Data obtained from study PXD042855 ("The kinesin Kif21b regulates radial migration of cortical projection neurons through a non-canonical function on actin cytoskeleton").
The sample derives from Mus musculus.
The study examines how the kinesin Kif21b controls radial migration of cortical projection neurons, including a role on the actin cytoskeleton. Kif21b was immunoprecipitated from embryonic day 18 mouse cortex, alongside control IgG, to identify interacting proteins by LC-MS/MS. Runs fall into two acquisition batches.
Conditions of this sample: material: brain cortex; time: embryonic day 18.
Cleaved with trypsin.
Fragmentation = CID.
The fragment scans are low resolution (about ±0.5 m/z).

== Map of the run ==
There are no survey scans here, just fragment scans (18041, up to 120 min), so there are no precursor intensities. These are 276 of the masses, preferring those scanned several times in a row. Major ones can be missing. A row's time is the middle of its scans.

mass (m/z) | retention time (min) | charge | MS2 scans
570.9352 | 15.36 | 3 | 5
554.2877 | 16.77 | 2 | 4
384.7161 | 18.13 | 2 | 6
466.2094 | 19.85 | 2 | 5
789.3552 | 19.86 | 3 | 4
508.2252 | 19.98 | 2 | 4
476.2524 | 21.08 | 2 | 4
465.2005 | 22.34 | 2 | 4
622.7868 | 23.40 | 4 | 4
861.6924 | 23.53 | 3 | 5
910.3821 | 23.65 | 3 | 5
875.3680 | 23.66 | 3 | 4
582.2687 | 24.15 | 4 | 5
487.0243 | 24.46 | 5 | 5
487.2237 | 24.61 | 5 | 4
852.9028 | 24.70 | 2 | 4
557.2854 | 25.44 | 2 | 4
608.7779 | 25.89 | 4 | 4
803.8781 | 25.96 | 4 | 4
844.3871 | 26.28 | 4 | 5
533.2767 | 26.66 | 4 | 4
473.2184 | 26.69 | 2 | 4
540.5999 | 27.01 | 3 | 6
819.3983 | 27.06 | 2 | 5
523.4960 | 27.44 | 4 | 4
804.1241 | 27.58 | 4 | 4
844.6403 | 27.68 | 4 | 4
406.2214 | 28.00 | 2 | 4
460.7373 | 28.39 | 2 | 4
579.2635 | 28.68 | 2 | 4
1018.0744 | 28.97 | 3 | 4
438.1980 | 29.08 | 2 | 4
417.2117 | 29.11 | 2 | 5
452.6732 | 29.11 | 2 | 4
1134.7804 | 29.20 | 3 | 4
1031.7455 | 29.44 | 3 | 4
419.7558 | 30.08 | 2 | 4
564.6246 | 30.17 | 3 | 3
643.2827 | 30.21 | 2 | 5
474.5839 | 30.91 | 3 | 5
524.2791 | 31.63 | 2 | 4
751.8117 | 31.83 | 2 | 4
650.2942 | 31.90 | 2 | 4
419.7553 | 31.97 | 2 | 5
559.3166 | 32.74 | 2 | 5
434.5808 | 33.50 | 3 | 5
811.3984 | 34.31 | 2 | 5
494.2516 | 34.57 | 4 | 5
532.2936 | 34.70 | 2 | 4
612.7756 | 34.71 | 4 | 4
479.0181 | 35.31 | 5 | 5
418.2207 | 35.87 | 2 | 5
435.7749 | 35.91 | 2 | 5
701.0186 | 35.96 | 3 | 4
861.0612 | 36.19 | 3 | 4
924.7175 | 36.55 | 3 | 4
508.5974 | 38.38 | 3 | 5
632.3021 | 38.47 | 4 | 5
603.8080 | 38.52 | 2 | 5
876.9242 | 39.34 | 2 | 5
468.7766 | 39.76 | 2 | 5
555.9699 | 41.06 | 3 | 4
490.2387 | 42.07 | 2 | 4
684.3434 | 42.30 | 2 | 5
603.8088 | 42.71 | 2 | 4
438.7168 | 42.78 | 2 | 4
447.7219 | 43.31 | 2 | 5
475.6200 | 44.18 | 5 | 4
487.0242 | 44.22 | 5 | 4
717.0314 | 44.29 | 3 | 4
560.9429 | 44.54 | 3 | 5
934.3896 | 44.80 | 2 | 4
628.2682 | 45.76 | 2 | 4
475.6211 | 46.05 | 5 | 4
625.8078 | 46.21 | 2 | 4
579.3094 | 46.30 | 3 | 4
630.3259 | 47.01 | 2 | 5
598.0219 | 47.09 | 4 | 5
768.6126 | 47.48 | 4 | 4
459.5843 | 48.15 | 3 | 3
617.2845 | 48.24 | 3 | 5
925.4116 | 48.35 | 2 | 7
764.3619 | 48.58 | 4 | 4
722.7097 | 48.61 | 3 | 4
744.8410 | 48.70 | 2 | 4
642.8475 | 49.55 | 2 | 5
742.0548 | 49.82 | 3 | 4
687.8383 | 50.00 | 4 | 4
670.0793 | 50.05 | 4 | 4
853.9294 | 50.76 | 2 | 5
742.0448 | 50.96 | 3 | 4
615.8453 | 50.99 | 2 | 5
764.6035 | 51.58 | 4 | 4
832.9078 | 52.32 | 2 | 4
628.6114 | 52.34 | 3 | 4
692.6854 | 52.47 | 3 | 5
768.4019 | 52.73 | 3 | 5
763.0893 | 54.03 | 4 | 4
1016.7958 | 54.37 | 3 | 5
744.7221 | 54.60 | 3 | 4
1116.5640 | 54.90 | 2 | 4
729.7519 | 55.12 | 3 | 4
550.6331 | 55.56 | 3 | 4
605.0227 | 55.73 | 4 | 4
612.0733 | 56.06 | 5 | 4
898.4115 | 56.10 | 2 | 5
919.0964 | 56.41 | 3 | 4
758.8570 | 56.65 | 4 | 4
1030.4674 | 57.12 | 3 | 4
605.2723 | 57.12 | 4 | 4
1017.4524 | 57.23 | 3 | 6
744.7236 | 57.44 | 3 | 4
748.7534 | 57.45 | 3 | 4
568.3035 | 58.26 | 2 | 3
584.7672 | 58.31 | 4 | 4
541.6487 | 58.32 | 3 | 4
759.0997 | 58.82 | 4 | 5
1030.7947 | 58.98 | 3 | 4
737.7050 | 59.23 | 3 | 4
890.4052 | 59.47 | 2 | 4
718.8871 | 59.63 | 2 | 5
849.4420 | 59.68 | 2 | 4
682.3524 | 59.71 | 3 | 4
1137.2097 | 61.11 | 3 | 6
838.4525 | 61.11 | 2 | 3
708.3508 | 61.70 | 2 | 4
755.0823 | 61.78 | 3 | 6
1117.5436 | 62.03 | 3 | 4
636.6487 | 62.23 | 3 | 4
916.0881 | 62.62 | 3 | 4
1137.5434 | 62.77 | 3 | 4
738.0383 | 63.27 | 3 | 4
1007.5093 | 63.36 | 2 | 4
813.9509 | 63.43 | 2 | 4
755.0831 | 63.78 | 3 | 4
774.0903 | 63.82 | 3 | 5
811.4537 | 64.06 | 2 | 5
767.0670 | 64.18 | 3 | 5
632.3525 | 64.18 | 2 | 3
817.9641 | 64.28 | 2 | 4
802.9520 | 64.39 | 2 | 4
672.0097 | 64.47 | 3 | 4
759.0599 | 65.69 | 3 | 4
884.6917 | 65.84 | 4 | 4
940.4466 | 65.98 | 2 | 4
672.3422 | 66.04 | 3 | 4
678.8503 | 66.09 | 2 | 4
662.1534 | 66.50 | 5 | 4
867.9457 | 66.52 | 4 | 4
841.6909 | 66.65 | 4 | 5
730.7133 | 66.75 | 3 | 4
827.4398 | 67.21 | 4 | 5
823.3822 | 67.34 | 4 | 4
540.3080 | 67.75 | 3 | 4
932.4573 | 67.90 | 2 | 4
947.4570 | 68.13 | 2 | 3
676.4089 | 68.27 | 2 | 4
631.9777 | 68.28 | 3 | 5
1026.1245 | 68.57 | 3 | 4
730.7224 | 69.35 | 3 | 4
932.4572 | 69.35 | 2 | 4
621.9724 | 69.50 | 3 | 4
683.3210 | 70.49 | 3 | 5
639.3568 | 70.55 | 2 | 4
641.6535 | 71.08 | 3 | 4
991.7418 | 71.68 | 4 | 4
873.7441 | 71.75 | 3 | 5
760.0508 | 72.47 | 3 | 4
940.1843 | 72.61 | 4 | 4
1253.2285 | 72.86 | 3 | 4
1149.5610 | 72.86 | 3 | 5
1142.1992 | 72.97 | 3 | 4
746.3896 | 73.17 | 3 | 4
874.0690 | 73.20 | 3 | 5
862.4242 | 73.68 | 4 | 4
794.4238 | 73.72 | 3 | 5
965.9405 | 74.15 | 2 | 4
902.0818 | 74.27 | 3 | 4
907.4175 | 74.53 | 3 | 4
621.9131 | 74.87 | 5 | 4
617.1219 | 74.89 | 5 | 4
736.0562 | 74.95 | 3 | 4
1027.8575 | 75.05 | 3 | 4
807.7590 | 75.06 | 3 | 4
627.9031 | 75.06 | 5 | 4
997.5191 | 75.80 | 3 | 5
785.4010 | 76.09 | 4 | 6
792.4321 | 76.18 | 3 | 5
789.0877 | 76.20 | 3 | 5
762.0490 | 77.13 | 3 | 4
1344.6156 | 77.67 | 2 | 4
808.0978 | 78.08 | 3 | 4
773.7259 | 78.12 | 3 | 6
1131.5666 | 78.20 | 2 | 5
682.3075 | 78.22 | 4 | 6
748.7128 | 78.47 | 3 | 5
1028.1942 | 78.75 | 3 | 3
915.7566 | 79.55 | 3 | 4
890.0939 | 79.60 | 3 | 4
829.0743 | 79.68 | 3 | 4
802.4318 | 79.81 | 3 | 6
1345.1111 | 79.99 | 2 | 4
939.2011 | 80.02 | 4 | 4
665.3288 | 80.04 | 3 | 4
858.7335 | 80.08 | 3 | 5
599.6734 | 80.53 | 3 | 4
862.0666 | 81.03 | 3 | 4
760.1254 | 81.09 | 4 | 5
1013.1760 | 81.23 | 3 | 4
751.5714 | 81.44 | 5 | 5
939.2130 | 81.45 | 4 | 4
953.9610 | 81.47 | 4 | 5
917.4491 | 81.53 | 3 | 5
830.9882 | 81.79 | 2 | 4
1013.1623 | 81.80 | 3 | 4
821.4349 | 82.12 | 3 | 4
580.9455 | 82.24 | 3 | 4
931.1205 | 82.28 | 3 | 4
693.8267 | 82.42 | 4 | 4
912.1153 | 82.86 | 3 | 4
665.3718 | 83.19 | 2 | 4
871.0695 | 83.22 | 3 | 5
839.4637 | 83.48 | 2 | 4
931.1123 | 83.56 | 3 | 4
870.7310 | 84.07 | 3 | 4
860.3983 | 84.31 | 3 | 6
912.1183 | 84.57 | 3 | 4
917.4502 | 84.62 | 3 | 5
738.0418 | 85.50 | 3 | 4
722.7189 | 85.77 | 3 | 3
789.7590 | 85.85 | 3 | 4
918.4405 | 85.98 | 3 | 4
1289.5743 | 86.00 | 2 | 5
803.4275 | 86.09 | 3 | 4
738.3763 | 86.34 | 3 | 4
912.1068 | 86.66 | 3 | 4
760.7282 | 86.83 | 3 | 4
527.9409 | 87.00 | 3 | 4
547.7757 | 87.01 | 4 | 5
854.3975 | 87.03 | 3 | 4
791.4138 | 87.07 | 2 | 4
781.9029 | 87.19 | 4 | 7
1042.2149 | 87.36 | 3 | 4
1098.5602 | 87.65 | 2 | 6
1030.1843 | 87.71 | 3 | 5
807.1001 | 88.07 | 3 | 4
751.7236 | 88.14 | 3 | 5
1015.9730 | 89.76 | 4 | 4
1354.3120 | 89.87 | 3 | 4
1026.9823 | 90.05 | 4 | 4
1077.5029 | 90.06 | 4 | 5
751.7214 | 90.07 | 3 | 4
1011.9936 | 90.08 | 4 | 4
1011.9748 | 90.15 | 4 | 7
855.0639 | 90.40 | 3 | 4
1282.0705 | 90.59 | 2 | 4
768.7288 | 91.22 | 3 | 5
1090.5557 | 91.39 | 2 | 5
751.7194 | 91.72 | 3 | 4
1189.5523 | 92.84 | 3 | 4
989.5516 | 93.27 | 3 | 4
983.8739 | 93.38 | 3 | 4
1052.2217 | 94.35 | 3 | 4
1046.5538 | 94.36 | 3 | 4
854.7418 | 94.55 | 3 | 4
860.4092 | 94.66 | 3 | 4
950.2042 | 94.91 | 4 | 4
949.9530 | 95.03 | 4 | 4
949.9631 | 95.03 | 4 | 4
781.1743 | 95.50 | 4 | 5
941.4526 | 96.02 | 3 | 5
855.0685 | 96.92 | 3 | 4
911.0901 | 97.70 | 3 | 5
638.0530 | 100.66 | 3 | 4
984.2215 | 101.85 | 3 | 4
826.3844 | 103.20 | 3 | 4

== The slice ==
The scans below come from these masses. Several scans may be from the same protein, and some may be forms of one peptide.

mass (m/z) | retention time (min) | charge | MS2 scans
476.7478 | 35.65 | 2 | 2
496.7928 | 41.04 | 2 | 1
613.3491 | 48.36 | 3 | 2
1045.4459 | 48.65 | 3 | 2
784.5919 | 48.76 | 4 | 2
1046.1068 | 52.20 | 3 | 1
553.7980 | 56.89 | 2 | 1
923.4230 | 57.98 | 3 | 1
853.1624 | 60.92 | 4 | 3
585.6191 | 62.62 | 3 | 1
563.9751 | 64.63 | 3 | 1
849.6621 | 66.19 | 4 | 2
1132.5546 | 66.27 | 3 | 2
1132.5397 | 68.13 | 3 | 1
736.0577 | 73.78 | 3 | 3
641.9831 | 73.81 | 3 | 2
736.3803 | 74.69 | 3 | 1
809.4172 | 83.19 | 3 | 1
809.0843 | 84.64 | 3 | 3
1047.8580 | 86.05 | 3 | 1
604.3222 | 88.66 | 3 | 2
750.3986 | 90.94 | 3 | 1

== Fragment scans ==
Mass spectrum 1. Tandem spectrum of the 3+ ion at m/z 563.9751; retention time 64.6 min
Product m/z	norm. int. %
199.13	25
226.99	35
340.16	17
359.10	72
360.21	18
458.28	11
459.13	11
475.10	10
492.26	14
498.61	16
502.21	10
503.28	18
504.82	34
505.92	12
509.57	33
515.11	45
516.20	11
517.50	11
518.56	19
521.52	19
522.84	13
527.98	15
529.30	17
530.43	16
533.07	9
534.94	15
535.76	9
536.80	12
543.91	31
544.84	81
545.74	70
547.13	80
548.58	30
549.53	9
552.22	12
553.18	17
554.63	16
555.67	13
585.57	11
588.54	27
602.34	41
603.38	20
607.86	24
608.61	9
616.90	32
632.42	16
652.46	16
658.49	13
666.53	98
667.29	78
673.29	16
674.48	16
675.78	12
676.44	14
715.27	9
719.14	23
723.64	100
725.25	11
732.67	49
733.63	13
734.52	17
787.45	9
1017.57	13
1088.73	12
Rank 1: no peptide assigned

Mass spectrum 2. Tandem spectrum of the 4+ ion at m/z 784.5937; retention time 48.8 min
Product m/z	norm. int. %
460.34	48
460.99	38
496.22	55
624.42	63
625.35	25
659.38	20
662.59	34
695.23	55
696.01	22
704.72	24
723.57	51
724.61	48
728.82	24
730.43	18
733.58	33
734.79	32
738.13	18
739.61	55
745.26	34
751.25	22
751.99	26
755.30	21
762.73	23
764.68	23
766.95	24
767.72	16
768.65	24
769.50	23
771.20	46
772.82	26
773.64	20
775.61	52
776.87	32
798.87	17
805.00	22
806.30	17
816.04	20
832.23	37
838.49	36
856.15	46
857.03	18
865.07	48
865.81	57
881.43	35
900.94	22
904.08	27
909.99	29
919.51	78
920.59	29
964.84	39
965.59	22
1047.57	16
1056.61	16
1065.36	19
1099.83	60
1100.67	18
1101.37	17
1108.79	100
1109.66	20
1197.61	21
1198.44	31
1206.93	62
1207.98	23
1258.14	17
Rank 1: SDEYNSHDEYTC(cam)Q(deam)VAQGSGSPVVQSFSR - uncertain, 40% / SDEYN(deam)SHDEYTC(cam)QVAQGSGSPVVQSFSR - outside chance, 25% / SDEYNSHDEYTC(cam)QVAQ(deam)GSGSPVVQSFSR - outside chance, 10% / SDEYNSHDEYTC(cam)QVAQGSGSPVVQSFSR at M+1 - outside chance, 5% / anything else - outside chance, 20%
Peak annotations, assuming the first: b20²⁺ 1108.79, y8 919.51, y5 624.42, b22²⁺ 1206.93, b14²⁺ 865.81, y4 496.22, y6 723.57, b16²⁺ 964.84, y24³⁺ 881.43, y8 M+1 920.59, y5 M+1 625.35, b12²⁺ 751.25, b15²⁺ 900.94, b13²⁺ 816.04, b19²⁺ 1065.36, b19-H2O²⁺ 1056.61

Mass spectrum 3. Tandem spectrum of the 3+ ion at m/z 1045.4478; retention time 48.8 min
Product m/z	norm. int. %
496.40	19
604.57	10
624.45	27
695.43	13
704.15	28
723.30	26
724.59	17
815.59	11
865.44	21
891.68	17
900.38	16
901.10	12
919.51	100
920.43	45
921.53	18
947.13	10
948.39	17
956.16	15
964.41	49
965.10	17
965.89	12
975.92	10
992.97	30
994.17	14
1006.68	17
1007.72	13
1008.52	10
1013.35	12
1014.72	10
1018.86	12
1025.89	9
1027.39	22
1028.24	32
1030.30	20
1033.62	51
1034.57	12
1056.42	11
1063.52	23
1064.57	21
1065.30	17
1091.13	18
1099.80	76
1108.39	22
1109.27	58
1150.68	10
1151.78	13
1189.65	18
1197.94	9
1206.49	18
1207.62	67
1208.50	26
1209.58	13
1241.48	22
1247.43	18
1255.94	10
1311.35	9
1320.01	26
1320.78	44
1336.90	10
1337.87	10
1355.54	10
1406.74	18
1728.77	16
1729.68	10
Rank 1: SDEYNSHDEYTC(cam)QVAQGSGSPVVQSFSR - secure, 99%
Peak annotations: y8 919.51, y12 1207.62, b16²⁺ 964.41, y8 M+1 920.43, y24²⁺ 1320.78, b17²⁺ 992.97, y14²⁺ 704.15, y5 624.45, y6 723.30, y12 M+1 1208.50, b24²⁺ 1320.01, y10 1063.52, b18-H2O²⁺ 1027.39, b20²⁺ 1108.39, y4 496.40, y14 1406.74, y12-H2O 1189.65, b22²⁺ 1206.49, b8 948.39, y9 1006.68, b15²⁺ 900.38, b14 1728.77, y9 M+1 1007.72, y21²⁺ 1151.78, b13²⁺ 815.59, b14 M+1 1729.68, y11 1150.68, b23²⁺ 1255.94, y12²⁺ 604.57

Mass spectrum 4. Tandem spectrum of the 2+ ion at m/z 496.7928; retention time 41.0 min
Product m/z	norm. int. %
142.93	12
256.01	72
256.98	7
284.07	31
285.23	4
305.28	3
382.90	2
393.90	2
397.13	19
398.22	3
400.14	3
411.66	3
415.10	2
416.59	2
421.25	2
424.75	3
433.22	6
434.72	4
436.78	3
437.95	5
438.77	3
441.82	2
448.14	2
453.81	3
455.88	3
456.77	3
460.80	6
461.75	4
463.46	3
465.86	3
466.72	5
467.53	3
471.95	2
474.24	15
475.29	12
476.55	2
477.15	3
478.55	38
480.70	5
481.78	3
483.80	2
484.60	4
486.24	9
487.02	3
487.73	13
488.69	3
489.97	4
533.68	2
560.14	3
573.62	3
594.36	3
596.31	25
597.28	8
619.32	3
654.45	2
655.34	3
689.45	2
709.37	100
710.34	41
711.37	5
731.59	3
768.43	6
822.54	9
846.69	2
Rank 1: (cam)-LIYIAQSK - favoured, 65% / (cam)-LIIYAQSK - outside chance, 15% / anything else - outside chance, 20%
Two adjacent residues could be the other way round.
Protein: Transient receptor potential cation channel subfamily M member 8 (Trpm8, Q8R4D5), if the peptide is right
Peak annotations, assuming the first: y6 709.37, a2 256.01, y6 M+1 710.34, b2 284.07, precursor-H2O²⁺ 487.73, a1 142.93, y7 822.54, y4 433.22

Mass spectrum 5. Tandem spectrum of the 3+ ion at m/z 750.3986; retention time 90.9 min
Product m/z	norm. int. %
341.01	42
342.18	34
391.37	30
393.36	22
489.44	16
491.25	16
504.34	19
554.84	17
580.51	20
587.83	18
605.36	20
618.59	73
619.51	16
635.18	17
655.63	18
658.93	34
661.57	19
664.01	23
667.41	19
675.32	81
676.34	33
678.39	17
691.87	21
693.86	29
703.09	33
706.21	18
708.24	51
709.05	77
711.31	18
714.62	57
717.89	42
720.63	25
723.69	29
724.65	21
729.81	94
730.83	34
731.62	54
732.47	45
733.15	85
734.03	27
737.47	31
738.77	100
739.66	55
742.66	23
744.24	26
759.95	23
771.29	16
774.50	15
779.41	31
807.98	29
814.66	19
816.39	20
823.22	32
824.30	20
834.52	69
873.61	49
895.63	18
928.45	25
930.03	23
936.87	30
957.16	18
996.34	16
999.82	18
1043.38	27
Rank 1: (carb)-AFELTQTPSSVEAAVGGTVTIK - uncertain, 40% / anything else - uncertain, 60%
Peak annotations: b14²⁺ 738.77, y7 675.32, y6 618.59, b7 834.52, y18²⁺ 873.61, b13²⁺ 703.09, y7 M+1 676.34, y17²⁺ 823.22, b3 391.37, y19²⁺ 930.03, b5 605.36, b16²⁺ or b7-H2O 816.39, b4 504.34, b12²⁺ 667.41, b18²⁺ 895.63, y6 M+1 619.51, y8 774.50

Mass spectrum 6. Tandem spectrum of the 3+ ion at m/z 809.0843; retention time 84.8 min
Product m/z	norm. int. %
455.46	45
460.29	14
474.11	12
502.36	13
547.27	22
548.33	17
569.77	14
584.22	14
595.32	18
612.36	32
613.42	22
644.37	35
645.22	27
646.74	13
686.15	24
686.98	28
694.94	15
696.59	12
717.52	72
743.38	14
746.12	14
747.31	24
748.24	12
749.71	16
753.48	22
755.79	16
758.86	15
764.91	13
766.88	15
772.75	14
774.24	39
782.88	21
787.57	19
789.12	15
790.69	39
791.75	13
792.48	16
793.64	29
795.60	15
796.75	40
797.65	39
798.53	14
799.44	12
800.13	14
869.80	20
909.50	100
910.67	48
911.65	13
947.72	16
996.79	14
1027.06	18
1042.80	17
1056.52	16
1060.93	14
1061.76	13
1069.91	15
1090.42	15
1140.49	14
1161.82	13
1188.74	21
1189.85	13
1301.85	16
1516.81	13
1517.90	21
Rank 1: LLDFGSLSNLQVTQPTVGM(ox)NFK - uncertain, 40% / anything else - uncertain, 60%
Protein: Small ribosomal subunit protein eS17 (Rps17, P63276), if the peptide is right
Peak annotations: y8 909.50, y8 M+1 910.67, y8²⁺ 455.46, y14²⁺ 796.75, b12²⁺ 644.37, y5 612.36, b13-H2O²⁺ 686.15, b11 1188.74, y5-NH3 or b11²⁺ 595.32, y19²⁺ 1042.80, b9 947.72, b13²⁺ 694.94, b14²⁺ 758.86, b21²⁺ 1140.49, b14 1516.81, b11 M+1 1189.85

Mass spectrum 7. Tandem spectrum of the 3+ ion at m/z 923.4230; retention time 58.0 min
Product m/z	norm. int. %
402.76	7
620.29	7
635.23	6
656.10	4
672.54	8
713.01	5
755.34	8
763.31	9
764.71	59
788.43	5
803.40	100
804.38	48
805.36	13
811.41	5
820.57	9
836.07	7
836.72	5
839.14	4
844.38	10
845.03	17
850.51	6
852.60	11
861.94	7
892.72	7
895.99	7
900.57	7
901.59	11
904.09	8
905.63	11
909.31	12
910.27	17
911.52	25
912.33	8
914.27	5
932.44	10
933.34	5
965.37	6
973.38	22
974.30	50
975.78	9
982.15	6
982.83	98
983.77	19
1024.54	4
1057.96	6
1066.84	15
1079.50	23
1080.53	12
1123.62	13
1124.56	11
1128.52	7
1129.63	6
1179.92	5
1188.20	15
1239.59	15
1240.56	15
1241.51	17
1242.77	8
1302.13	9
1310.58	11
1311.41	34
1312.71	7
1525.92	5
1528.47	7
Rank 1: AYHEQ(deam)LSVAEITNAC(cam)FEPANQM(ox)VK at M+1 - probable, 85% / anything else - outside chance, 15%
Protein: Tubulin alpha-1A chain (Tuba1a, P68369) (or a close relative)
Peak annotations: y7 803.40, b17²⁺ 982.83, b14²⁺ 764.71, b17-H2O²⁺ or b17-NH3²⁺ 974.30, y7 M+1 804.38, b23²⁺ 1311.41, b8-H2O or y16-NH3²⁺ 911.52, y9 1079.50, b15²⁺ 845.03, y10 1239.59, b21²⁺ 1188.20, b19²⁺ 1066.84, b16-H2O²⁺ 909.31, y9 M+1 1080.53, y11 1310.58, y8 932.44, y13²⁺ 763.31, b23-H2O²⁺ 1302.13, b11 1242.77, b12²⁺ 672.54, y10²⁺ 620.29, b15-H2O²⁺ 836.07, y5 635.23, b19-H2O²⁺ 1057.96, y8 M+1 933.34, y12²⁺ 713.01

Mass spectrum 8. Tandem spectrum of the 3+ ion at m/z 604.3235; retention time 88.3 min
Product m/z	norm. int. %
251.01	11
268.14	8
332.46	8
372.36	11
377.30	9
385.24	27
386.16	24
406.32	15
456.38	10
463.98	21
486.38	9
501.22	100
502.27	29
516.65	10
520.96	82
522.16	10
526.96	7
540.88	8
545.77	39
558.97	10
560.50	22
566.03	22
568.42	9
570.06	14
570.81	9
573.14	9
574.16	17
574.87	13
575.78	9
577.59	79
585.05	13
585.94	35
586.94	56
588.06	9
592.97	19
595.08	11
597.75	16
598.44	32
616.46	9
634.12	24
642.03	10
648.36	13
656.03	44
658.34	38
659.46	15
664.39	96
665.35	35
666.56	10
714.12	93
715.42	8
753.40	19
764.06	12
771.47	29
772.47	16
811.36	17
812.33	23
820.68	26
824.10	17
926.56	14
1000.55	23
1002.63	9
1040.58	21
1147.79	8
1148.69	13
Rank 1: no reliable match

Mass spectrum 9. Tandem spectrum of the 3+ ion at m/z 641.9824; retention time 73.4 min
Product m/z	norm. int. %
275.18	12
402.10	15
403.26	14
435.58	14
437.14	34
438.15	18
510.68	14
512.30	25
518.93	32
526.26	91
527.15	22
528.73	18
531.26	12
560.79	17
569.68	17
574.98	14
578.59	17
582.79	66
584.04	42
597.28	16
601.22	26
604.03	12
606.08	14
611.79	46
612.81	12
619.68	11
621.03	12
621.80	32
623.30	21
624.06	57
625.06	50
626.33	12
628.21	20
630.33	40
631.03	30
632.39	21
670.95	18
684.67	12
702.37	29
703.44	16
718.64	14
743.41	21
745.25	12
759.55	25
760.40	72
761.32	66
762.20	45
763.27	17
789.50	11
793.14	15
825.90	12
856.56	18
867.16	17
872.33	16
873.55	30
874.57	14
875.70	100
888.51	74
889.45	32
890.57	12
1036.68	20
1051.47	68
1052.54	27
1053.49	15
Rank 1: LLEYLKQ(deam)M(ox)MPGSDPER - outside chance, 30% / anything else - favoured, 70%
Protein: Ral guanine nucleotide dissociation stimulator-like 1 (Rgl1, Q60695), if the peptide is right
Peak annotations: b15²⁺ 875.70, y8 888.51, b6 760.40, y10²⁺ 582.79, b8²⁺ 518.93, b6-NH3 743.41, b5 632.39, b8 1036.68, b7-NH3 872.33

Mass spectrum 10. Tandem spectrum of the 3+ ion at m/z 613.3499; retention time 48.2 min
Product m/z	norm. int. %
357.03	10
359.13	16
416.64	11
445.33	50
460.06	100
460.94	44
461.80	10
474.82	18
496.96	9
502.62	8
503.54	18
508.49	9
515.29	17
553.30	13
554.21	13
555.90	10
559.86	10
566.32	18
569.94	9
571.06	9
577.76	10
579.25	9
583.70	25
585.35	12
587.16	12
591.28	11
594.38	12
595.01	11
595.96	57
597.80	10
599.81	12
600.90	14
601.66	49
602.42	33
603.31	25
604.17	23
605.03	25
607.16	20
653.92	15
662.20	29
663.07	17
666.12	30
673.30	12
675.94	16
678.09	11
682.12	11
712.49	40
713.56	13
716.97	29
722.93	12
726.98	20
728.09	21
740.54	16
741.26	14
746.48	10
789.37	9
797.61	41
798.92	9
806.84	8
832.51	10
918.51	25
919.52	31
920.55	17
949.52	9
Rank 1: RVHNLLVSSLDTVQAGK at M+1 - uncertain, 40% / anything else - uncertain, 60%
Protein: HEAT repeat-containing protein 5B (Heatr5b, Q8C547), if the peptide is right
Peak annotations: y9²⁺ or b8²⁺ 460.06, b8 919.52, y13²⁺ 666.12, y9 918.51, precursor-H2O³⁺ 607.16, b8 M+1 920.55, y14²⁺ 722.93, b7 832.51

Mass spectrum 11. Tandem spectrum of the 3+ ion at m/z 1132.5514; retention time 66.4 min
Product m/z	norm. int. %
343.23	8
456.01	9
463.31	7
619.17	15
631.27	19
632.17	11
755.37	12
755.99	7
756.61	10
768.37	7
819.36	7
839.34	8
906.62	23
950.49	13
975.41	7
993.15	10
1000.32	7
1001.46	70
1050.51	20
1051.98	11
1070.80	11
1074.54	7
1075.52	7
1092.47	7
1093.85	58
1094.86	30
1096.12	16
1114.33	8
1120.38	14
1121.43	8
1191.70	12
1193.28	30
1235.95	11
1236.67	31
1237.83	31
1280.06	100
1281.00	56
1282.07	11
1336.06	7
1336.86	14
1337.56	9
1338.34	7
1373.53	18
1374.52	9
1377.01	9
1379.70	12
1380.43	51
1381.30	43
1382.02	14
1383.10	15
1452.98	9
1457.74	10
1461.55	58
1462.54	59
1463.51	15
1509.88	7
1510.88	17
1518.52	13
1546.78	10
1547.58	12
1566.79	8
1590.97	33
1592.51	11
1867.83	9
Rank 1: Q(deam)SSGLYSLSSVVSVTSSSQ(deam)PVTC(cam)NVAHPATNTK - outside chance, 35% / QSSGLYSLSSVVSVTSSSQPVTC(cam)N(deam)VAHPATNTK at M+1 - outside chance, 35% / Q(deam)SSGLYSLSSVVSVTSSSQPVTC(cam)N(deam)VAHPATNTK - outside chance, 30%
Peak annotations, assuming the first: y25²⁺ 1280.06, y19²⁺ 1001.46, y28²⁺ 1461.55, y21²⁺ 1093.85, y27²⁺ 1380.43, y24²⁺ 1236.67, y23²⁺ 1193.28, y20²⁺ 1050.51, y6 631.27, b27²⁺ 1383.10, b6-H2O 619.17, y26²⁺ 1336.86, y29²⁺ 1518.52, y18²⁺ 950.49, y14²⁺ 755.37, b12-H2O 1191.70, y30²⁺ 1546.78, y28-H2O²⁺ 1452.98, b4-H2O 343.23, y8 839.34, b16-NH3 1566.79, y4 463.31, y7 768.37, b8-H2O 819.36

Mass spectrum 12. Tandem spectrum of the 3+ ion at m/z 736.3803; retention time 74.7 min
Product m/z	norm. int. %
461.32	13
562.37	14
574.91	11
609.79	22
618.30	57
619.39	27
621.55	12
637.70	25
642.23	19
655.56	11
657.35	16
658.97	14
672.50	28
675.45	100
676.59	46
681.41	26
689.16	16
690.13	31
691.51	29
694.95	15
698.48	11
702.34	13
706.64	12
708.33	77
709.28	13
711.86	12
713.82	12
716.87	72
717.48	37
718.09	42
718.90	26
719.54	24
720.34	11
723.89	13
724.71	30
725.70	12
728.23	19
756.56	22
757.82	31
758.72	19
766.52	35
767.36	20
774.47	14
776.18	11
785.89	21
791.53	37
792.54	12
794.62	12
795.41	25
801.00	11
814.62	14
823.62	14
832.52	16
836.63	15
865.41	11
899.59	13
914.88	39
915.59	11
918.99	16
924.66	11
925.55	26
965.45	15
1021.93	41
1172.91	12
Rank 1: AFELTQTPSSVEAAVGGTVTIK at M+1 - probable, 85% / anything else - outside chance, 15%
Peak annotations: y7 675.45, y15²⁺ 708.33, b14²⁺ 716.87, y6 618.30, y7 M+1 676.59, b7 791.53, b15²⁺ 766.52, b6 690.13, y6 M+1 619.39, b13²⁺ 681.41, y7-H2O 657.35, b5 562.37, y8 774.47, b4 461.32, b7 M+1 792.54

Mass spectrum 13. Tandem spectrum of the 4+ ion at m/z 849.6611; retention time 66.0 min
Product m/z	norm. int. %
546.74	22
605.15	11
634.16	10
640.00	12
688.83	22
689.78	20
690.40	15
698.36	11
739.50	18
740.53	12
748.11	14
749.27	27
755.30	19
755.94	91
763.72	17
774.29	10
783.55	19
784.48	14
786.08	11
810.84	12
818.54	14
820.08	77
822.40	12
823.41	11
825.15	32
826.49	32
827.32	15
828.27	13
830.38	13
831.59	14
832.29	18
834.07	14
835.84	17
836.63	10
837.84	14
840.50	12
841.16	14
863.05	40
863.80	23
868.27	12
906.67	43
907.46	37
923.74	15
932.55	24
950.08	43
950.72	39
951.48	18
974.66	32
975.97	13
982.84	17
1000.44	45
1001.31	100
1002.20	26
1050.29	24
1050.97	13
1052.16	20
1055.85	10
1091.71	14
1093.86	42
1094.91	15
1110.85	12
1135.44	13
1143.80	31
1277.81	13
Rank 1: Q(deam)SSGLYSLSSVVSVTSSSQPVTC(cam)NVAHPATN(deam)TK - uncertain, 50% / QSSGLYSLSSVVSVTSSSQ(deam)PVTC(cam)NVAHPATN(deam)TK - outside chance, 15% / Q(deam)SSGLYSLSSVVSVTSSSQPVTC(cam)N(deam)VAHPATNTK - outside chance, 10% / anything else - outside chance, 25%
Localization is not certain.
Peak annotations, assuming the first: y19²⁺ 1001.31, y14²⁺ 755.94, y15²⁺ 820.08, y21²⁺ 1093.86, y18²⁺ 950.72, y24³⁺ 825.15, y22²⁺ 1143.80, y16²⁺ 863.80, b17²⁺ 835.84, y8-H2O 822.40, y8 840.50

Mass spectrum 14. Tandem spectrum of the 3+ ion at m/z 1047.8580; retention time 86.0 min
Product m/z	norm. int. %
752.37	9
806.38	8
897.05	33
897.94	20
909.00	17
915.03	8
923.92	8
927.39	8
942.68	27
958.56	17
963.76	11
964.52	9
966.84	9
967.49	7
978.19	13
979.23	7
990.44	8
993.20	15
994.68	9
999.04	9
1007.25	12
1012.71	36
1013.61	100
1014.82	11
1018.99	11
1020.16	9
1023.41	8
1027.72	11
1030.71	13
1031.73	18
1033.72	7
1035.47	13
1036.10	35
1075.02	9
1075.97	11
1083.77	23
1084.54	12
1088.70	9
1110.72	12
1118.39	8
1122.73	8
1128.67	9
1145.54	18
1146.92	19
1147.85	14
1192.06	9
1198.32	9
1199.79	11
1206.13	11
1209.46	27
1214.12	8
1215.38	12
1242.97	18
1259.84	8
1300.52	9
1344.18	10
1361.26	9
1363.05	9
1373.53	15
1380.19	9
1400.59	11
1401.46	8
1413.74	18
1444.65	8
Rank 1: unknown

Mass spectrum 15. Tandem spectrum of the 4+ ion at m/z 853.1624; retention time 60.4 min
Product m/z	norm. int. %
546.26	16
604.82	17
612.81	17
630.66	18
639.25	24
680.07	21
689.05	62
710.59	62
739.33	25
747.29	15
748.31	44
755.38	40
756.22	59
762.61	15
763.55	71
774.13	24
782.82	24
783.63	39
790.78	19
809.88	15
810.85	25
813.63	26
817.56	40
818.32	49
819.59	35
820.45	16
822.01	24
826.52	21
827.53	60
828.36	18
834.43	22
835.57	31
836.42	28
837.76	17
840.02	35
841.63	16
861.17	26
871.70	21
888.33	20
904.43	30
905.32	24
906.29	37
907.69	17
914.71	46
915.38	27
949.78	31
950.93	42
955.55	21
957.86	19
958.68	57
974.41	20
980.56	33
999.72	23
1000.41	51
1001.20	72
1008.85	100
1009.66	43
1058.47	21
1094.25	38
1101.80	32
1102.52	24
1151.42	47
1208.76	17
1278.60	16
Rank 1: QSSGLYSLSSVVSVTSSSQP(ox)VTC(cam)NVAHPATNTK - outside chance, 20% / QSSGLYSLSSVVSVTSSSQPVTC(cam)NVAHP(ox)ATNTK - outside chance, 5% / anything else - favoured, 75%
Localization is not certain.
Peak annotations, assuming the first: y19²⁺ 1008.85, y14²⁺ 763.55, y15²⁺ 827.53, y22²⁺ 1151.42, y17²⁺ 914.71, y21²⁺ 1101.80, b17²⁺ 835.57, b20²⁺ or y19-H2O²⁺ 999.72, b17-H2O²⁺ 826.52, y20²⁺ 1058.47, y18²⁺ 957.86, b12 1208.76, b13-NH3 or y25-H2O²⁺ 1278.60

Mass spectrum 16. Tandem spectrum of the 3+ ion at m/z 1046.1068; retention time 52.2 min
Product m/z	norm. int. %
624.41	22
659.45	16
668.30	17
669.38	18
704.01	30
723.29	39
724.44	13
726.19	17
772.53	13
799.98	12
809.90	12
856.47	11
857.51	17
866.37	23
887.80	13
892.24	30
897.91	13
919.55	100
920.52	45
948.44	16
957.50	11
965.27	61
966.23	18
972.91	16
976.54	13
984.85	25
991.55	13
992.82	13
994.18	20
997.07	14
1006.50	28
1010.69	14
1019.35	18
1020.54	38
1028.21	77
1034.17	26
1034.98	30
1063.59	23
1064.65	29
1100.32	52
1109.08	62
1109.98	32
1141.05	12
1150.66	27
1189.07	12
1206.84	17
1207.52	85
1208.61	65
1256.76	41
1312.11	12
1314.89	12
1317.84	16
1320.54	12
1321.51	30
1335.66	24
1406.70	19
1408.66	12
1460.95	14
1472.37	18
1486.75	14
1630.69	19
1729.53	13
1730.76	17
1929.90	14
Rank 1: SDEYN(deam)SHDEYTC(cam)QVAQGSGSPVVQSFSR at M+1 - uncertain, 50% / SDEYN(deam)SHDEYTC(cam)Q(deam)VAQGSGSPVVQSFSR - uncertain, 40%
Peak annotations, assuming the first: y8 919.55, y12 1207.52, y12 M+1 1208.61, b20²⁺ 1109.08, b16²⁺ 965.27, b20-H2O²⁺ or b20-NH3²⁺ 1100.32, y8 M+1 920.52, b23²⁺ 1256.76, y6 723.29, y19-H2O²⁺ 1020.54, y24²⁺ 1321.51, y14²⁺ 704.01, y9 1006.50, y11 1150.66, y13 1335.66, y10 1063.59, y5 624.41, y14 1406.70, b13 1630.69, y13²⁺ 668.30, b22²⁺ 1206.84, y18²⁺ 948.44, y6 M+1 724.44, y17²⁺ 897.91, b14 1729.53, b24²⁺ 1320.54, b14-H2O²⁺ 856.47

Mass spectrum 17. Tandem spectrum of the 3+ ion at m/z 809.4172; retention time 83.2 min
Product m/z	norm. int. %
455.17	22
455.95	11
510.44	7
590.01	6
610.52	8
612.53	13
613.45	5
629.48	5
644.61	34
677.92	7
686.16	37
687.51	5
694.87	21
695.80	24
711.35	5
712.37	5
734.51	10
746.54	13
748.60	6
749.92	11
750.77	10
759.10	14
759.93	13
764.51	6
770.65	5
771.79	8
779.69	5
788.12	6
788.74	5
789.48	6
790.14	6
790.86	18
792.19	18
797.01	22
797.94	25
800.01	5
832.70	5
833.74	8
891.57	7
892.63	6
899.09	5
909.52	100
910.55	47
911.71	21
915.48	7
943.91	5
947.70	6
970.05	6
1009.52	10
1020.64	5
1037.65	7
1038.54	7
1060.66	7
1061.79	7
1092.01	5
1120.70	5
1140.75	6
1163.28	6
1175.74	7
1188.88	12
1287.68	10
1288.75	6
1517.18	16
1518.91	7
Rank 1: LLDFGSLSNLQVTQPTVGM(ox)NFK at M+1 - probable, 90%
Protein: Small ribosomal subunit protein eS17 (Rps17, P63276)
Peak annotations: y8 909.52, y8 M+1 910.55, b13-H2O²⁺ 686.16, b12²⁺ 644.61, y14²⁺ 797.01, b13²⁺ 694.87, b14 1517.18, b14²⁺ 759.10, b7 746.54, y5 612.53, b11 1188.88, b14-H2O²⁺ 749.92, b19²⁺ 1009.52, b12 1287.68, b8 833.74, y8-H2O 891.57, y9 1037.65, b10 1060.66, b12 M+1 1288.75, b9 947.70, y9-NH3 1020.64, y10-H2O 1120.70, y5 M+1 613.45

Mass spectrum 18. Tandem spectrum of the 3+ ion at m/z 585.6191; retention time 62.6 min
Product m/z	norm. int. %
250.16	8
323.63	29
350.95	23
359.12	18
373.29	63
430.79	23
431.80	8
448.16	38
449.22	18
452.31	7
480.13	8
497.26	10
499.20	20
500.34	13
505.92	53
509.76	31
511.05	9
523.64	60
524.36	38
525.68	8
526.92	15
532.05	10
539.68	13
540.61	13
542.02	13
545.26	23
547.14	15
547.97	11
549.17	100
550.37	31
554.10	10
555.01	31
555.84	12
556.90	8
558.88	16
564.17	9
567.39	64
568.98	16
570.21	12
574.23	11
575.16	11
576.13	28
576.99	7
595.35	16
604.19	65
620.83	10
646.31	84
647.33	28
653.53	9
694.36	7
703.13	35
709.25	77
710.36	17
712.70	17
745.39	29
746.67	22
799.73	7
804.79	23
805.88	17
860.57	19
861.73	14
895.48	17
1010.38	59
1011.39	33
Rank 1: RTIQFVDWC(cam)PTGFK - secure, 99%
Protein: Tubulin alpha-1A chain (Tuba1a, P68369) (or a close relative)
Peak annotations: y5 549.17, b5 646.31, y6 709.25, b9²⁺ 604.19, b6²⁺ 373.29, b8²⁺ 523.64, y8 1010.38, y8²⁺ 505.92, y7²⁺ 448.16, b11²⁺ 703.13, y8 M+1 1011.39, y9²⁺ 555.01, b5²⁺ 323.63, b6 745.39, b5 M+1 647.33, b13²⁺ 804.79, b7²⁺ 430.79, b4 499.20, y6 M+1 710.36, y7 895.48, b4²⁺ 250.16, y4 452.31, y13²⁺ 799.73

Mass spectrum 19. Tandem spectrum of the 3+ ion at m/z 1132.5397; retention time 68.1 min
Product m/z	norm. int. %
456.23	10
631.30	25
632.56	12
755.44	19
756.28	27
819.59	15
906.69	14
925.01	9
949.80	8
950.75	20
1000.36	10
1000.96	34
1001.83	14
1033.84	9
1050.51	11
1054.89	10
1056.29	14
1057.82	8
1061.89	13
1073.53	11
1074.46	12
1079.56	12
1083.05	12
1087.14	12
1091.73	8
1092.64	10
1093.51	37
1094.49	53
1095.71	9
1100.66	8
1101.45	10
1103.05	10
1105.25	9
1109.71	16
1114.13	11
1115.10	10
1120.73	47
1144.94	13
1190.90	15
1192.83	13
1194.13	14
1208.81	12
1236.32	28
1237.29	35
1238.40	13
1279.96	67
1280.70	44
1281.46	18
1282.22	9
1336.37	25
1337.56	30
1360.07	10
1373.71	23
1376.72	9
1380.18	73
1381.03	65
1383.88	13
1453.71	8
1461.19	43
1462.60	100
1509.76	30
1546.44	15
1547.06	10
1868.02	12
Rank 1: Q(deam)SSGLYSLSSVVSVTSSSQPVTC(cam)NVAHPATNTK at M+1 - uncertain, 40% / QSSGLYSLSSVVSVTSSSQPVTC(cam)N(deam)VAHPATNTK at M+1 - outside chance, 35% / anything else - outside chance, 25%
Peak annotations, assuming the first: y27²⁺ 1380.18, y25²⁺ 1279.96, y28²⁺ 1461.19, y21²⁺ 1093.51, y19²⁺ 1000.96, y14 1509.76, y24²⁺ 1236.32, y26²⁺ 1336.37, y6 631.30, b27-H2O²⁺ 1373.71, y14²⁺ 755.44, y15²⁺ 819.59, y30²⁺ 1546.44, y17²⁺ 906.69, y23²⁺ 1192.83, b22-H2O²⁺ 1083.05, b5-H2O 456.23, y18²⁺ 949.80

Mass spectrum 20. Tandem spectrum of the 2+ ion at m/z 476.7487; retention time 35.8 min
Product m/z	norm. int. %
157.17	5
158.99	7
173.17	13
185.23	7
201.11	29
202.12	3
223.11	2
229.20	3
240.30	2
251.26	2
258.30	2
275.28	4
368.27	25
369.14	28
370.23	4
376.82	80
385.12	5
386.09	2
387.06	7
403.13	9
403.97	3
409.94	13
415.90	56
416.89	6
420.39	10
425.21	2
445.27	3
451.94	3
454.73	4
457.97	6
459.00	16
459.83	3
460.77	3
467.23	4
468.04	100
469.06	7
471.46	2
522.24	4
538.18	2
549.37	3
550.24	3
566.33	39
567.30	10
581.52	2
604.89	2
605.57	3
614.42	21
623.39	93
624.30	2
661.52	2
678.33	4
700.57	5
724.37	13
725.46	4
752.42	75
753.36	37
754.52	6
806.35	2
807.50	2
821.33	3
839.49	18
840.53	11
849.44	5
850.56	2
Rank 1: LSWYQQK - secure, 99%
Peak annotations: precursor-H2O²⁺ 468.04, y5²⁺ 376.82, y5 752.42, y4 566.33, y5 M+1 753.36, b2 201.11, b3-H2O 369.14, y6 839.49, a2 173.17, y6 M+1 840.53, y6²⁺ 420.39, y4 M+1 567.30, y3 403.13, imm W 158.99, y2 275.28, b3-H2O M+1 370.23, b5 678.33, b4 550.24, y4-NH3 549.37, y6-H2O 821.33, y3 M+1 403.97, b6 806.35

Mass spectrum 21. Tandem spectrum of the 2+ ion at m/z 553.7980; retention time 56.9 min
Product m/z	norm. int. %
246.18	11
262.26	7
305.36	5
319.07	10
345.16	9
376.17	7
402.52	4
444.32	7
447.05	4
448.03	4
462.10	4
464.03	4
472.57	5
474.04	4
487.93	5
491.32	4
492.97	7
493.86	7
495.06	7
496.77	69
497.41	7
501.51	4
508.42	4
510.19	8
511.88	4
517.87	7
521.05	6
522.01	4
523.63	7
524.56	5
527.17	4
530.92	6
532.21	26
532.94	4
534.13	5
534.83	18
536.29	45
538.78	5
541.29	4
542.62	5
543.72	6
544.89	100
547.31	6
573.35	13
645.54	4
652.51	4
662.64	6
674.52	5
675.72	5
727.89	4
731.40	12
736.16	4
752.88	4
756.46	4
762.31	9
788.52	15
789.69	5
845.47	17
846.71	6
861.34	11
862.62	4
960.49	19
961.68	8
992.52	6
Rank 1: (carb)-AFGGGTEVVVK - probable, 90%
Peak annotations: precursor-H2O²⁺ 544.89, y10²⁺ 496.77, b10 960.49, y9 845.47, y8 788.52, y5 573.35, y7 731.40, b9 861.34, y2 246.18, b3 319.07, y3 345.16, b8 762.31, b10 M+1 961.68, b2 262.26, b4 376.17, y4 444.32, y10 992.52, b6 534.13, y8 M+1 789.69

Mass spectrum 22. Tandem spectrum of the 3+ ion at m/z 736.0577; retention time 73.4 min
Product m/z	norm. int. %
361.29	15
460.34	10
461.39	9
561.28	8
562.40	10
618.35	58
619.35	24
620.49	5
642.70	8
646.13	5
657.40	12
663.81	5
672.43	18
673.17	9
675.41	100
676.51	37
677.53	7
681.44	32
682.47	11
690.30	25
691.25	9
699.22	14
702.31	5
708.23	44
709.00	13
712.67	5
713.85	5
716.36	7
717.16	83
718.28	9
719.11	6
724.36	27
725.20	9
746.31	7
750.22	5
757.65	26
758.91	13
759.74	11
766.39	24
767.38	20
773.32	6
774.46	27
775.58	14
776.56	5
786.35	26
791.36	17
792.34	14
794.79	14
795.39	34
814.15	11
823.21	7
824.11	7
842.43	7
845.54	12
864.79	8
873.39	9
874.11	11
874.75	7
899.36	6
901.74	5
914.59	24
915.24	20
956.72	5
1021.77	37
Rank 1: AFELTQTPSSVEAAVGGTVTIK - secure, 99%
Peak annotations: y7 675.41, b14²⁺ 717.16, y6 618.35, y15²⁺ 708.23, y7 M+1 676.51, b21-H2O²⁺ 1021.77, b16²⁺ 795.39, b13²⁺ 681.44, y8 774.46, b6 690.30, b15²⁺ 766.39, y6 M+1 619.35, b19-H2O²⁺ 914.59, b13-H2O²⁺ or b6-H2O 672.43, b7 791.36, y3 361.29, y8 M+1 775.58, y16²⁺ 758.91, y7-H2O 657.40, y9 845.54, b18²⁺ 874.11, y4 460.34, b5 562.40, b6 M+1 691.25, y18²⁺ 873.39, y5 561.28, b7-H2O 773.32

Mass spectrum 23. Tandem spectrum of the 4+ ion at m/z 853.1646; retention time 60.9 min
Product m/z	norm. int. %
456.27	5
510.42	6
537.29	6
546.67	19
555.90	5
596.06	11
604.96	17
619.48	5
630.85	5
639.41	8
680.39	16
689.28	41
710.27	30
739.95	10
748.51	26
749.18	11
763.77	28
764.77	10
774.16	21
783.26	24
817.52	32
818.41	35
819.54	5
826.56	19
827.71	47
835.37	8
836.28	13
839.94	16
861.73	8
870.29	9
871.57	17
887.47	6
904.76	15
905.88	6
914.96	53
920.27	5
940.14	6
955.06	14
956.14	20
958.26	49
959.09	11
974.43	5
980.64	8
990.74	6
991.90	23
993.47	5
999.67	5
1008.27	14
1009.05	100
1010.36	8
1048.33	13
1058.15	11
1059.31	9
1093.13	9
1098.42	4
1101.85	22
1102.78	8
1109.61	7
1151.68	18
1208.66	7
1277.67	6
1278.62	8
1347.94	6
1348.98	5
Rank 1: QSSGLYSLSSVVSVTSSSQP(ox)VTC(cam)NVAHPATNTK - outside chance, 30% / anything else - favoured, 70%
Peak annotations: y18²⁺ 958.26, y15²⁺ 827.71, b8-H2O 818.41, y21²⁺ 1101.85, b17-H2O²⁺ 826.56, b8 836.28, y20²⁺ 1058.15, b13-NH3 or y25-H2O²⁺ 1278.62, b10 1010.36, b17²⁺ 835.37, b11 1109.61, b12 1208.66, b8-H2O M+1 819.54, b5-NH3 456.27, b10-NH3 993.47

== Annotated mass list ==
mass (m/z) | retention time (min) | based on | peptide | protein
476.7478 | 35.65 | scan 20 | LSWYQQK | -
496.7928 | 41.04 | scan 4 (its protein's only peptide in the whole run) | (cam)-LIYIAQSK (uncertain) | Trpm8, if the peptide is right (rests on one peptide)
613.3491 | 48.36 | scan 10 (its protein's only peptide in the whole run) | RVHNLLVSSLDTVQAGK at M+1 (only a guess) | Heatr5b, if the peptide is right (rests on one peptide)
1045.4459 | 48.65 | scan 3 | SDEYNSHDEYTC(cam)QVAQGSGSPVVQSFSR | -
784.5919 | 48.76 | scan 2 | SDEYNSHDEYTC(cam)Q(deam)VAQGSGSPVVQSFSR (modification uncertain) | -
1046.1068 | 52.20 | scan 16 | SDEYN(deam)SHDEYTC(cam)QVAQGSGSPVVQSFSR at M+1 (modification uncertain) | -
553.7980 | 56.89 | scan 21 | (carb)-AFGGGTEVVVK | -
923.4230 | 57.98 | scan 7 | AYHEQ(deam)LSVAEITNAC(cam)FEPANQM(ox)VK at M+1 | Tuba1a (or a close relative)
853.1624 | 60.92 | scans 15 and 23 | QSSGLYSLSSVVSVTSSSQP(ox)VTC(cam)NVAHPATNTK (only a guess) | -
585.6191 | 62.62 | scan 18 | RTIQFVDWC(cam)PTGFK | Tuba1a (or a close relative)
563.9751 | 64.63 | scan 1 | no label | -
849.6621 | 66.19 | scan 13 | Q(deam)SSGLYSLSSVVSVTSSSQPVTC(cam)NVAHPATN(deam)TK (uncertain) | -
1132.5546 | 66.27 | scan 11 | Q(deam)SSGLYSLSSVVSVTSSSQ(deam)PVTC(cam)NVAHPATNTK (modification uncertain) | -
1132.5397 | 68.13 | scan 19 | Q(deam)SSGLYSLSSVVSVTSSSQPVTC(cam)NVAHPATNTK at M+1 (only a guess) | -
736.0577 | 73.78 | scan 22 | AFELTQTPSSVEAAVGGTVTIK | -
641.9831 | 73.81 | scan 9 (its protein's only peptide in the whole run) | LLEYLKQ(deam)M(ox)MPGSDPER (only a guess) | Rgl1, if the peptide is right (rests on one peptide)
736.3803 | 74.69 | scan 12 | AFELTQTPSSVEAAVGGTVTIK at M+1 | -
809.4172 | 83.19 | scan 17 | LLDFGSLSNLQVTQPTVGM(ox)NFK at M+1 | Rps17
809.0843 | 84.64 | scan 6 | LLDFGSLSNLQVTQPTVGM(ox)NFK (only a guess) | Rps17, if the peptide is right
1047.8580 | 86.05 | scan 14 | no label | -
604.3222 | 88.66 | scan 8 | no label | -
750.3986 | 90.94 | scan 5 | (carb)-AFELTQTPSSVEAAVGGTVTIK (only a guess) | -

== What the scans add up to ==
- Scans 7 and 18: 2 peptides of Tubulin alpha-1A chain (Tuba1a, P68369). These scans cover residues 281-304 and 339-352 of its 451 residues. Each could also come from a close relative.